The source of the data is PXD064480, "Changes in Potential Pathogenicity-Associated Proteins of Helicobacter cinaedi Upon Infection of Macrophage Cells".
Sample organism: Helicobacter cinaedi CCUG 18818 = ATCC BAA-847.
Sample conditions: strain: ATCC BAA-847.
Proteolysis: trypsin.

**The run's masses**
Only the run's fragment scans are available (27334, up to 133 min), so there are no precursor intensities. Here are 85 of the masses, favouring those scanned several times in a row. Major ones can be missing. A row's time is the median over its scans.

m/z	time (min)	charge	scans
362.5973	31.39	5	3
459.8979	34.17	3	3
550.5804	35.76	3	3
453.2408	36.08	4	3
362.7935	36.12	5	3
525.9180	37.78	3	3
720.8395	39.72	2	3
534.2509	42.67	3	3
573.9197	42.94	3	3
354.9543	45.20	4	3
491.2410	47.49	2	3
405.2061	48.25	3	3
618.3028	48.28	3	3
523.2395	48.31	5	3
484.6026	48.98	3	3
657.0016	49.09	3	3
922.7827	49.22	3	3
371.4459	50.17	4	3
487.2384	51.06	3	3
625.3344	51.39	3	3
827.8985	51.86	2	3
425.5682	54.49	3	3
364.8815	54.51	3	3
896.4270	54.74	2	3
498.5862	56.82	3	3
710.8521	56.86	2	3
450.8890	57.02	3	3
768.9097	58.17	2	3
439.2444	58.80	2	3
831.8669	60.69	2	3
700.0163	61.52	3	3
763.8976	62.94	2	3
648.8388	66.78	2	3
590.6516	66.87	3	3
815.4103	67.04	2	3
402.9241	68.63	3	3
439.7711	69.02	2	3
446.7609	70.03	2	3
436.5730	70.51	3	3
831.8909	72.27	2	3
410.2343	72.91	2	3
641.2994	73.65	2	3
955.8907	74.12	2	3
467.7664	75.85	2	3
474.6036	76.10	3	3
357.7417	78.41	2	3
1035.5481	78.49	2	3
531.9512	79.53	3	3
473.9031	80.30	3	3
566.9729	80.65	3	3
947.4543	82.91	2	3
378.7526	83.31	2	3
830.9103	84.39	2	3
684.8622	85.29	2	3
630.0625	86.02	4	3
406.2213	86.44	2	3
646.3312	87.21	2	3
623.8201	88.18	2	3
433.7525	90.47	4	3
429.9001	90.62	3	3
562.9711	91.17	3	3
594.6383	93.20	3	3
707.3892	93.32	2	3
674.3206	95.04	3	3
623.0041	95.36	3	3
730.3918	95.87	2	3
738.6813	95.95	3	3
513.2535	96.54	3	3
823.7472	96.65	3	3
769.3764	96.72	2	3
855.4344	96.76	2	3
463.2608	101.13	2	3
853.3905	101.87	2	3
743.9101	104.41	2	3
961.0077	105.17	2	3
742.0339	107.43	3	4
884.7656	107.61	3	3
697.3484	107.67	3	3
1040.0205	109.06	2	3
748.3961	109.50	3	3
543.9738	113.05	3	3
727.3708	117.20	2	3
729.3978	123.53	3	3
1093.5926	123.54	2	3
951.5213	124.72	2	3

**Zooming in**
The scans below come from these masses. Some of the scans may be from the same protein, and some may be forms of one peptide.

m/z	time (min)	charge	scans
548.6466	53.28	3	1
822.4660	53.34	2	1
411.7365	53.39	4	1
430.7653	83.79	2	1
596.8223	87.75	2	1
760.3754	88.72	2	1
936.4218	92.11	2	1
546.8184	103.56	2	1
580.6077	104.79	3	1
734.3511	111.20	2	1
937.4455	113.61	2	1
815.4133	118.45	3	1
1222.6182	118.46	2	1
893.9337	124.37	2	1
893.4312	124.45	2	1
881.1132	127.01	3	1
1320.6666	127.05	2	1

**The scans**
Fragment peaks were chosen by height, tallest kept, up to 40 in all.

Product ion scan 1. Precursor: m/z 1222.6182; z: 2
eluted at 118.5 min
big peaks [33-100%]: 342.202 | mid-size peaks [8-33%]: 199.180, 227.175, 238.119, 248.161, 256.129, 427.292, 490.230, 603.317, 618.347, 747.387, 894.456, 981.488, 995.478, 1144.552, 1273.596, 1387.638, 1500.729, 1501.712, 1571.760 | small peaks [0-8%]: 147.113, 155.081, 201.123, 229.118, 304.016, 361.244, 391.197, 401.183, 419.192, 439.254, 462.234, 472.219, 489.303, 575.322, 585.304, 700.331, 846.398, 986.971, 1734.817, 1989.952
Candidate peptides:
* IIDLPGTYALNEYSFEEQITK, 99%
Protein: Ferrous iron transport protein B (feoB, A0AAI8MN97)
Assigned peaks: 147.113 -> y1, 155.081 -> int(PG), 199.180 -> a2, 201.123 -> int(ID-CO), 227.175 -> b2, 229.118 -> int(ID), 238.119 -> int(PGT-H2O), 248.161 -> y2, 256.129 -> int(PGT), 342.202 -> b3, 361.244 -> y3, 419.192 -> int(PGTY), 439.254 -> int(IDLP), 462.234 -> int(YALN), 489.303 -> y4, 490.230 -> int(PGTYA), 603.317 -> int(PGTYAL), 618.347 -> y5, 747.387 -> y6, 894.456 -> y7, 981.488 -> y8, 986.971 -> y17-NH3^2, 995.478 -> y17^2, 1144.552 -> y9, 1273.596 -> y10, 1387.638 -> y11, 1500.729 -> y12, 1571.760 -> y13, 1734.817 -> y14, 1989.952 -> y17

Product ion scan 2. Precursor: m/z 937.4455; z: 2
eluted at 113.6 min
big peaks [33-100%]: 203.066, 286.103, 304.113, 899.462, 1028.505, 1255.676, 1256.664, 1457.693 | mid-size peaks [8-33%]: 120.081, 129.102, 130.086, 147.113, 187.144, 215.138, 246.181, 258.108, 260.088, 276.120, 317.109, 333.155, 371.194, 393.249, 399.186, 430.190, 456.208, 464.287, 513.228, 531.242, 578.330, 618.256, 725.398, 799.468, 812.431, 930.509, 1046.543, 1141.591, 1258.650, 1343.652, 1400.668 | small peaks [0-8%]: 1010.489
Candidate peptides:
* SDTLGGSDLESSFNAFVK, 99%
Protein: GTPase Obg (obgE, A0AAI8MM32)
Assigned peaks: 120.081 -> F immonium, 129.102 -> y1-H2O, 130.086 -> y1-NH3, 147.113 -> y1, 187.144 -> int(TL-CO), 203.066 -> b2, 215.138 -> int(TL), 246.181 -> y2, 260.088 -> int(GSD), 276.120 -> a3, 286.103 -> b3-H2O, 304.113 -> b3, 317.109 -> int(GGSD), 333.155 -> int(FNA), 393.249 -> y3, 399.186 -> b4-H2O, 456.208 -> b5-H2O, 464.287 -> y4, 513.228 -> b6-H2O, 531.242 -> b6, 578.330 -> y5, 725.398 -> y6, 812.431 -> y7, 899.462 -> y8, 1010.489 -> y9-H2O, 1028.505 -> y9, 1141.591 -> y10, 1343.652 -> y12, 1400.668 -> y13, 1457.693 -> y14

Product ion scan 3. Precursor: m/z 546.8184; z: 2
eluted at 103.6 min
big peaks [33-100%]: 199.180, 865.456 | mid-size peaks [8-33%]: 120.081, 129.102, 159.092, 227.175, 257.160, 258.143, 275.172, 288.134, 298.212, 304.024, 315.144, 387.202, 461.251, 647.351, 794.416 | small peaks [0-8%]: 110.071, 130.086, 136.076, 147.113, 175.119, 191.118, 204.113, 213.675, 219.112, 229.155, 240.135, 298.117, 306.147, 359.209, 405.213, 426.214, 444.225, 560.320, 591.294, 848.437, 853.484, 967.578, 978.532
Candidate peptides:
* LIAFSVWQK at M+1, 99%
Protein: Ferrous iron transport protein B (feoB, A0AAI8MN97)
Assigned peaks: 120.081 -> F immonium, 129.102 -> y1-H2O, 130.086 -> y1-NH3, 147.113 -> y1, 159.092 -> W immonium, 191.118 -> int(AF-CO), 199.180 -> a2, 219.112 -> int(AF), 227.175 -> b2, 257.160 -> y2-H2O, 258.143 -> y2-NH3, 275.172 -> y2, 288.134 -> int(AFS-H2O), 298.212 -> b3, 306.147 -> int(AFS), 315.144 -> int(WQ), 405.213 -> int(AFSV), 444.225 -> y3-NH3, 461.251 -> y3, 560.320 -> y4, 647.351 -> y5, 794.416 -> y6, 848.437 -> y7-NH3, 865.456 -> y7, 978.532 -> y8

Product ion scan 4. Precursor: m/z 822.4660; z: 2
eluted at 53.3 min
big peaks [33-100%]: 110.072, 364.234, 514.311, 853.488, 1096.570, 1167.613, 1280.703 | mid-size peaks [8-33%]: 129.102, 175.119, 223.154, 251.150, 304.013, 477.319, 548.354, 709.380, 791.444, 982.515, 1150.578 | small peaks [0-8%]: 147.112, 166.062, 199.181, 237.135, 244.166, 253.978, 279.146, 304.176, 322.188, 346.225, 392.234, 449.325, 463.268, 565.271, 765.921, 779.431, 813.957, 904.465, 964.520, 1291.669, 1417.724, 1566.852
Candidate peptides:
* LIHIANEPLEPNKR, 99%
Protein: Ferrous iron transport protein B (feoB, A0AAI8MN97)
Assigned peaks: 110.072 -> H immonium, 175.119 -> y1, 199.181 -> a2, 223.154 -> int(IH-CO), 251.150 -> int(IH), 322.188 -> int(HIA), 346.225 -> b3-H2O, 364.234 -> b3, 449.325 -> a4, 477.319 -> b4, 514.311 -> y4, 548.354 -> b5, 709.380 -> y12^2, 765.921 -> y13^2, 791.444 -> b7, 813.957 -> precursor-NH3^2, 853.488 -> y7, 964.520 -> y8-H2O, 1096.570 -> y9, 1150.578 -> y10-NH3, 1167.613 -> y10, 1280.703 -> y11

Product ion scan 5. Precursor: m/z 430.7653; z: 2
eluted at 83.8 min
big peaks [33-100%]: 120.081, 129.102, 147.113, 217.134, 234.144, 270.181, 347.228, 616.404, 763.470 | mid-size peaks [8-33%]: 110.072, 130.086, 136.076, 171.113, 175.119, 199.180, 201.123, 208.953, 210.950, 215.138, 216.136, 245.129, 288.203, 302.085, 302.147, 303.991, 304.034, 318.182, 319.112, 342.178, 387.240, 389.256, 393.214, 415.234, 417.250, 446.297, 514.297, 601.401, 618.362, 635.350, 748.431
Candidate peptides:
* PFGIVLSK, 99%
Protein: GTPase Obg (obgE, A0AAI8MM32)
Assigned peaks: 120.081 -> F immonium, 129.102 -> y1-H2O, 130.086 -> y1-NH3, 147.113 -> y1, 171.113 -> int(GI), 201.123 -> int(LS), 215.138 -> y4-NH3^2, 216.136 -> y2-H2O, 217.134 -> a2, 234.144 -> y2, 245.129 -> b2, 270.181 -> int(GIV), 302.147 -> b3, 318.182 -> int(FGI), 347.228 -> y3, 387.240 -> a4, 415.234 -> b4, 417.250 -> int(FGIV), 446.297 -> y4, 514.297 -> b5, 616.404 -> y6, 763.470 -> y7

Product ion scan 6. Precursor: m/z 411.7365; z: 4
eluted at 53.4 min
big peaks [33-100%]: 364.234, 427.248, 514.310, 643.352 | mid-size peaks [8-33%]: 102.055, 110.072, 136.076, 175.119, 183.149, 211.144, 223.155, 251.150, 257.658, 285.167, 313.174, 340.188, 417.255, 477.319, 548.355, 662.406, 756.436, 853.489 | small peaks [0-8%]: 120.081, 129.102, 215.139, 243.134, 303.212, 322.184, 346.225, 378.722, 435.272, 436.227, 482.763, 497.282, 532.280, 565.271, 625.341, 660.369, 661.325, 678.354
The same neutral mass as scan 4, at another charge and at about the same time. Recurring here: scan 4's b3, b4, b5, y1, y4 and y7.
Candidate peptides:
* LIHIANEPLEPNKR, 98%
Protein: Ferrous iron transport protein B (feoB, A0AAI8MN97)
Assigned peaks: 102.055 -> E immonium, 110.072 -> H immonium, 175.119 -> y1, 183.149 -> int(PL-CO), 211.144 -> int(PL), 215.139 -> int(LE-CO), 223.155 -> int(IH-CO), 243.134 -> int(LE), 251.150 -> int(IH), 257.658 -> y4^2, 285.167 -> y7^3, 303.212 -> y2, 313.174 -> y5-H2O^2, 322.184 -> y5^2, 340.188 -> int(EPL), 346.225 -> b3-H2O, 364.234 -> b3, 378.722 -> y6^2, 417.255 -> y3, 427.248 -> y7^2, 435.272 -> int(IHIA), 436.227 -> int(HIAN), 477.319 -> b4, 482.763 -> y8-H2O^2, 497.282 -> y4-NH3, 514.310 -> y4, 548.355 -> b5, 625.341 -> y5-H2O, 643.352 -> y5, 756.436 -> y6, 853.489 -> y7

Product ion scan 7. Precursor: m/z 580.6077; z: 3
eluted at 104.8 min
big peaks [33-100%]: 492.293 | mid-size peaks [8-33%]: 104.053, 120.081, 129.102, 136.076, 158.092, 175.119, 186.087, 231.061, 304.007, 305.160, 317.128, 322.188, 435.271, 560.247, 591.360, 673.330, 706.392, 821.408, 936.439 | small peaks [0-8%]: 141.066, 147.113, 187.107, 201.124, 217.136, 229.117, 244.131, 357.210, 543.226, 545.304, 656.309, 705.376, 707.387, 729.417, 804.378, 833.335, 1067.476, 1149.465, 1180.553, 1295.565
Candidate peptides: unassigned

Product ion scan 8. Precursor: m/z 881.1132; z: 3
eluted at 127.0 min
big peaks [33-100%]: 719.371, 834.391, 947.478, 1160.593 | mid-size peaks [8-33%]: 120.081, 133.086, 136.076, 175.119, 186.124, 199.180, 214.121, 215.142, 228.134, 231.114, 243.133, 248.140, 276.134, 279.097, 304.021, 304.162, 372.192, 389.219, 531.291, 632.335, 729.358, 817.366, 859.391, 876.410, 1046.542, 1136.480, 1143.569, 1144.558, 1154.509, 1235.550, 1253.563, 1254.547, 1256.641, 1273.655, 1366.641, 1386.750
Candidate peptides:
* QFLETQEYDVILNVLDSTNLER at M+2, 99%
Protein: Ferrous iron transport protein B (feoB, A0AAI8MN97)
Assigned peaks: 120.081 -> F immonium, 136.076 -> Y immonium, 175.119 -> y1, 228.134 -> int(LN), 243.133 -> int(LE), 248.140 -> a2, 276.134 -> b2, 279.097 -> int(YD), 304.162 -> y2, 372.192 -> b3-NH3, 389.219 -> b3, 531.291 -> y4, 632.335 -> y5, 719.371 -> y6, 729.358 -> b6-H2O, 817.366 -> y7-NH3, 834.391 -> y7, 859.391 -> b7-NH3, 876.410 -> b7, 947.478 -> y8, 1046.542 -> y9, 1136.480 -> b9-H2O, 1143.569 -> y10-NH3, 1154.509 -> b9, 1160.593 -> y10, 1235.550 -> b10-H2O, 1253.563 -> b10, 1256.641 -> y11-NH3, 1273.655 -> y11, 1366.641 -> b11, 1386.750 -> y12

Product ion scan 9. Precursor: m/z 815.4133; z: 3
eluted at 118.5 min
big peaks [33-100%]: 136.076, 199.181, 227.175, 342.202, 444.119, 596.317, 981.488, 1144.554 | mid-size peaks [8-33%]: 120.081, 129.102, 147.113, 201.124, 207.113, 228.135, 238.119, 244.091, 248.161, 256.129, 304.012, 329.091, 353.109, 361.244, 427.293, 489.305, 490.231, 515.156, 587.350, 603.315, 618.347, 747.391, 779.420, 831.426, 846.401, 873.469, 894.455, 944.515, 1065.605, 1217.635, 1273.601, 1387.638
Same neutral mass as scan 1, in a different charge state and at about the same time. Shared peaks include that scan's y4, y5, y6, y7, y8, y9, y10 and y11.
Candidate peptides:
* IIDLPGTYALNEYSFEEQITK, 99%
Protein: Ferrous iron transport protein B (feoB, A0AAI8MN97)
Assigned peaks: 120.081 -> F immonium, 129.102 -> y1-H2O, 136.076 -> Y immonium, 147.113 -> y1, 199.181 -> a2, 227.175 -> b2, 228.135 -> int(LN), 238.119 -> int(PGT-H2O), 244.091 -> int(NE), 248.161 -> y2, 256.129 -> int(PGT), 342.202 -> b3, 361.244 -> y3, 489.305 -> y4, 490.231 -> int(PGTYA), 603.315 -> int(PGTYAL), 618.347 -> y5, 747.391 -> y6, 873.469 -> b8, 894.455 -> y7, 944.515 -> b9, 981.488 -> y8, 1144.554 -> y9, 1273.601 -> y10, 1387.638 -> y11

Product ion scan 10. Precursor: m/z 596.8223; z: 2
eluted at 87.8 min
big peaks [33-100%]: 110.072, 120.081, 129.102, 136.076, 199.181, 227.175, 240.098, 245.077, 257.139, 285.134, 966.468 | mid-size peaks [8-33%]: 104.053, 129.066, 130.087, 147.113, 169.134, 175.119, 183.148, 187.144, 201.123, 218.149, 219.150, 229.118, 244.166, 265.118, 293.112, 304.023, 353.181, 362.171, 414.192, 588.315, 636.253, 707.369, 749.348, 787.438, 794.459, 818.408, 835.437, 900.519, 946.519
Candidate peptides:
* LLMQDNFIAK, 99%
Protein: Ferrous iron transport protein B (feoB, A0AAI8MN97)
Assigned peaks: 104.053 -> M immonium, 120.081 -> F immonium, 129.102 -> y1-H2O, 130.087 -> y1-NH3, 147.113 -> y1, 199.181 -> a2, 201.123 -> y2-NH3, 218.149 -> y2, 227.175 -> b2, 588.315 -> precursor-NH3^2, 707.369 -> y6, 818.408 -> y7-NH3, 835.437 -> y7, 966.468 -> y8

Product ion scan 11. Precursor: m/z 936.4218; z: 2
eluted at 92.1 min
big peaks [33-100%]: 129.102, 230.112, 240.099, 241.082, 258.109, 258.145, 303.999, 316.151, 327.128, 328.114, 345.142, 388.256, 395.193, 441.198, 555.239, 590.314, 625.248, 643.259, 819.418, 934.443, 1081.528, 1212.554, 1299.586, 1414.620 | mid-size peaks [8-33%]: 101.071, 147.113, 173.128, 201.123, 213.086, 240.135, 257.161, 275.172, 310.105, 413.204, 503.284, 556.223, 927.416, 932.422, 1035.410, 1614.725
Candidate peptides:
* QESLDSMFDTQSDIQK, 99%
Protein: GTPase Obg (obgE, A0AAI8MM32)
Assigned peaks: 101.071 -> a1, 129.102 -> y1-H2O, 147.113 -> y1, 173.128 -> int(SL-CO), 201.123 -> int(SL), 230.112 -> a2, 240.099 -> b2-H2O, 241.082 -> b2-NH3, 257.161 -> y2-H2O, 258.109 -> b2, 258.145 -> y2-NH3, 275.172 -> y2, 316.151 -> int(SLD), 327.128 -> b3-H2O, 328.114 -> b3-NH3, 345.142 -> b3, 388.256 -> y3, 441.198 -> b4-NH3, 503.284 -> y4, 555.239 -> b5-H2O, 556.223 -> b5-NH3, 590.314 -> y5, 643.259 -> b6-NH3, 819.418 -> y7, 927.416 -> precursor-H2O^2, 934.443 -> y8, 1035.410 -> b9-H2O, 1081.528 -> y9, 1212.554 -> y10, 1299.586 -> y11, 1414.620 -> y12, 1614.725 -> y14

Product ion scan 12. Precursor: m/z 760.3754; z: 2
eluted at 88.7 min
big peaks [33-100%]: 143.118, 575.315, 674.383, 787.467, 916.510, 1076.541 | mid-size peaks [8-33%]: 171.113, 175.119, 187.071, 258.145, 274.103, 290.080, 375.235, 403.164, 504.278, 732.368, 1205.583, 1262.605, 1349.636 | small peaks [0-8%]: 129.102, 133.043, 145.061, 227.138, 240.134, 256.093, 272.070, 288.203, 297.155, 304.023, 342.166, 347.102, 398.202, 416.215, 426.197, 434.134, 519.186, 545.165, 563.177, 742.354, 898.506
Candidate peptides:
* GLSGEC[Carbamidomethyl]EIVAESLR, 99%
Protein: GTPase Obg (obgE, A0AAI8MM32)
Assigned peaks: 133.043 -> C(cam) immonium, 143.118 -> a2, 145.061 -> int(SG), 171.113 -> b2, 175.119 -> y1, 187.071 -> int(GE), 240.134 -> b3-H2O, 256.093 -> int(SGE-H2O), 258.145 -> b3, 272.070 -> int(EC[Carbamidomethyl]-H2O), 274.103 -> int(SGE), 288.203 -> y2, 290.080 -> int(EC[Carbamidomethyl]), 297.155 -> b4-H2O, 347.102 -> int(GEC[Carbamidomethyl]), 375.235 -> y3, 403.164 -> int(C[Carbamidomethyl]EI), 426.197 -> b5-H2O, 434.134 -> int(SGEC[Carbamidomethyl]), 504.278 -> y4, 575.315 -> y5, 674.383 -> y6, 787.467 -> y7, 898.506 -> y8-H2O, 916.510 -> y8, 1076.541 -> y9, 1205.583 -> y10, 1262.605 -> y11, 1349.636 -> y12

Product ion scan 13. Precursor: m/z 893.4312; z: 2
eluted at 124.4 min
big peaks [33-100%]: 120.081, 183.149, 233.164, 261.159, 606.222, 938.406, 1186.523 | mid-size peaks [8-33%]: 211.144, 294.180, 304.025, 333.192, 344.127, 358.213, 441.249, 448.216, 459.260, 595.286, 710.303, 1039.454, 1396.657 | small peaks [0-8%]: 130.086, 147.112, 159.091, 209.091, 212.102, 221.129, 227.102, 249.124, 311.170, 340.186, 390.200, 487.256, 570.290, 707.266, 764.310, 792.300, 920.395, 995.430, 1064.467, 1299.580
Candidate peptides:
* FIEPIFTPMDFDWK, 99%
Protein: Ferrous iron transport protein B (feoB, A0AAI8MN97)
Assigned peaks: 120.081 -> F immonium, 130.086 -> y1-NH3, 147.112 -> y1, 159.091 -> W immonium, 183.149 -> int(PI-CO), 209.091 -> int(EP-H2O), 211.144 -> int(PI), 221.129 -> int(FT-CO), 227.102 -> int(EP), 233.164 -> a2, 249.124 -> int(FT), 261.159 -> b2, 333.192 -> y2, 340.186 -> int(IEP), 344.127 -> int(PMD), 358.213 -> int(PIF), 390.200 -> b3, 448.216 -> y3, 459.260 -> a4, 487.256 -> b4, 595.286 -> y4, 606.222 -> int(PMDFD), 792.300 -> int(PMDFDW), 920.395 -> y7-H2O, 938.406 -> y7, 1039.454 -> y8, 1186.523 -> y9, 1396.657 -> y11

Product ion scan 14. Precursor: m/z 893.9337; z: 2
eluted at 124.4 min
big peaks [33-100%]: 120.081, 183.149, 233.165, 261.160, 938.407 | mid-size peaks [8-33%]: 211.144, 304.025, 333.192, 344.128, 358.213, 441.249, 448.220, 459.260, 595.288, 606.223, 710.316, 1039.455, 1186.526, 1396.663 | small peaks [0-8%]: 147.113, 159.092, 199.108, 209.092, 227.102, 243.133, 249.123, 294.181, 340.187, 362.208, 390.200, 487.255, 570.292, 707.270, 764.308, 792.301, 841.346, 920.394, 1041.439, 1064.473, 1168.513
Candidate peptides:
* FIEPIFTPMDFDWK at M+1, 99%
Protein: Ferrous iron transport protein B (feoB, A0AAI8MN97)
Assigned peaks: 120.081 -> F immonium, 147.113 -> y1, 159.092 -> W immonium, 183.149 -> int(PI-CO), 199.108 -> int(TP), 209.092 -> int(EP-H2O), 211.144 -> int(PI), 227.102 -> int(EP), 233.165 -> a2, 243.133 -> int(IE), 249.123 -> int(FT), 261.160 -> b2, 333.192 -> y2, 340.187 -> int(IEP), 344.128 -> int(PMD), 358.213 -> int(PIF), 362.208 -> a3, 390.200 -> b3, 448.220 -> y3, 459.260 -> a4, 487.255 -> b4, 595.288 -> y4, 606.223 -> int(PMDFD), 710.316 -> y5, 792.301 -> int(PMDFDW), 920.394 -> y7-H2O, 938.407 -> y7, 1039.455 -> y8, 1168.513 -> y9-H2O, 1186.526 -> y9, 1396.663 -> y11

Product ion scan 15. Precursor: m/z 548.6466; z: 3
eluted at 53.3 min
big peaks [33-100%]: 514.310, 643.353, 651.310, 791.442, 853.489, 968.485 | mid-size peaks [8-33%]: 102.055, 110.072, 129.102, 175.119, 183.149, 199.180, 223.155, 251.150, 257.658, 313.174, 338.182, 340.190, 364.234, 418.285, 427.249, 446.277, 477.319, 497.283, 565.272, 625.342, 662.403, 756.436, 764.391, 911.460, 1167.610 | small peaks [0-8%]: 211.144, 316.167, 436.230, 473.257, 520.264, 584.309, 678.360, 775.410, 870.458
The same neutral mass as scan 4, at another charge and at about the same time. Recurring here: that scan's b3, b4, b7, y1, y4, y7 and y10.
Candidate peptides:
* LIHIANEPLEPNKR, 99%
Protein: Ferrous iron transport protein B (feoB, A0AAI8MN97)
Assigned peaks: 102.055 -> E immonium, 110.072 -> H immonium, 175.119 -> y1, 183.149 -> int(PL-CO), 199.180 -> a2, 211.144 -> int(PL), 223.155 -> int(IH-CO), 251.150 -> int(IH), 257.658 -> y4^2, 313.174 -> y5-H2O^2, 364.234 -> b3, 427.249 -> y7^2, 436.230 -> int(HIAN), 473.257 -> y12^3, 477.319 -> b4, 497.283 -> y4-NH3, 514.310 -> y4, 584.309 -> y10^2, 625.342 -> y5-H2O, 643.353 -> y5, 662.403 -> b6, 756.436 -> y6, 791.442 -> b7, 853.489 -> y7, 1167.610 -> y10

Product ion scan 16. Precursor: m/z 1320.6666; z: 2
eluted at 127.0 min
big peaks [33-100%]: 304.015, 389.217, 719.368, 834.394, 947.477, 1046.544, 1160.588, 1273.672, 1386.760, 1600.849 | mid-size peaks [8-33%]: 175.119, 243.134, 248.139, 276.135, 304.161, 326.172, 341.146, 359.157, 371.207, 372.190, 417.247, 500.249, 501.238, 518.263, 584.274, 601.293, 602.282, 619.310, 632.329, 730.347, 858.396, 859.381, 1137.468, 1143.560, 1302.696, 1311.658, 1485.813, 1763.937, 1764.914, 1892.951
Candidate peptides:
* QFLETQEYDVILNVLDSTNLER at M+1, 99%
Protein: Ferrous iron transport protein B (feoB, A0AAI8MN97)
Assigned peaks: 175.119 -> y1, 243.134 -> int(LE), 248.139 -> a2, 276.135 -> b2, 304.161 -> y2, 341.146 -> int(ETQ-H2O), 359.157 -> int(ETQ), 371.207 -> b3-H2O, 372.190 -> b3-NH3, 389.217 -> b3, 417.247 -> y3, 500.249 -> b4-H2O, 501.238 -> b4-NH3, 518.263 -> b4, 601.293 -> b5-H2O, 602.282 -> b5-NH3, 619.310 -> b5, 632.329 -> y5, 719.368 -> y6, 730.347 -> b6-NH3, 834.394 -> y7, 858.396 -> b7-H2O, 859.381 -> b7-NH3, 947.477 -> y8, 1046.544 -> y9, 1137.468 -> b9-NH3, 1143.560 -> y10-NH3, 1160.588 -> y10, 1273.672 -> y11, 1311.658 -> precursor-NH3^2, 1386.760 -> y12, 1485.813 -> y13, 1600.849 -> y14, 1763.937 -> y15, 1892.951 -> y16

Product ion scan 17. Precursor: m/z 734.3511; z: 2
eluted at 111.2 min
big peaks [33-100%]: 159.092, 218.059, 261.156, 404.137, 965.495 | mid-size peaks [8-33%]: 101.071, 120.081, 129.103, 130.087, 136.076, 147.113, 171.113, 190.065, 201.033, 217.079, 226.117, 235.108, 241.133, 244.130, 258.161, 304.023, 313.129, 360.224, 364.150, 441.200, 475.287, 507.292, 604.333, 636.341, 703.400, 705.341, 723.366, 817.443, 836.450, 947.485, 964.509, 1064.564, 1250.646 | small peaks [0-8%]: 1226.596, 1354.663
Candidate peptides:
* GC[Carbamidomethyl]WVELSEFVNK, 99%
Protein: Ferrous iron transport protein B (feoB, A0AAI8MN97)
Assigned peaks: 120.081 -> F immonium, 129.103 -> y1-H2O, 130.087 -> y1-NH3, 147.113 -> y1, 159.092 -> W immonium, 190.065 -> a2, 218.059 -> b2, 244.130 -> y2-NH3, 261.156 -> y2, 360.224 -> y3, 364.150 -> int(SEF), 404.137 -> b3, 507.292 -> y4, 636.341 -> y5, 723.366 -> y6, 836.450 -> y7, 947.485 -> y8-H2O, 965.495 -> y8, 1064.564 -> y9, 1250.646 -> y10

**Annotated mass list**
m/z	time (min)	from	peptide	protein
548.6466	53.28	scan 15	LIHIANEPLEPNKR	feoB
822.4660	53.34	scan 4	LIHIANEPLEPNKR	feoB
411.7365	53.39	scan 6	LIHIANEPLEPNKR	feoB
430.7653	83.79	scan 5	PFGIVLSK	obgE
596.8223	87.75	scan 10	LLMQDNFIAK	feoB
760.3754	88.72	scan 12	GLSGEC[Carbamidomethyl]EIVAESLR	obgE
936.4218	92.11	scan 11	QESLDSMFDTQSDIQK	obgE
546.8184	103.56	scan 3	LIAFSVWQK at M+1	feoB
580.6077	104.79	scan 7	unknown	-
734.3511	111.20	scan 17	GC[Carbamidomethyl]WVELSEFVNK	feoB
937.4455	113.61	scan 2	SDTLGGSDLESSFNAFVK	obgE
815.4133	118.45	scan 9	IIDLPGTYALNEYSFEEQITK	feoB
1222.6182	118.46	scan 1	IIDLPGTYALNEYSFEEQITK	feoB
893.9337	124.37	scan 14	FIEPIFTPMDFDWK at M+1	feoB
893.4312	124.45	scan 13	FIEPIFTPMDFDWK	feoB
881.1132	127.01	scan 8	QFLETQEYDVILNVLDSTNLER at M+2	feoB
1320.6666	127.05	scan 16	QFLETQEYDVILNVLDSTNLER at M+1	feoB

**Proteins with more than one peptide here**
- Scans 1, 3, 4, 6, 8, 9, 10, 13, 14, 15, 16 and 17: 7 peptides of Ferrous iron transport protein B (feoB, A0AAI8MN97). These scans cover residues 54-96, 159-172, 218-227, 233-244, 513-521 and 640-653 of its 760 residues.
- Scans 2, 5, 11 and 12: 4 peptides of GTPase Obg (obgE, A0AAI8MM32). These scans cover residues 274-299 and 307-336 of its 384 residues.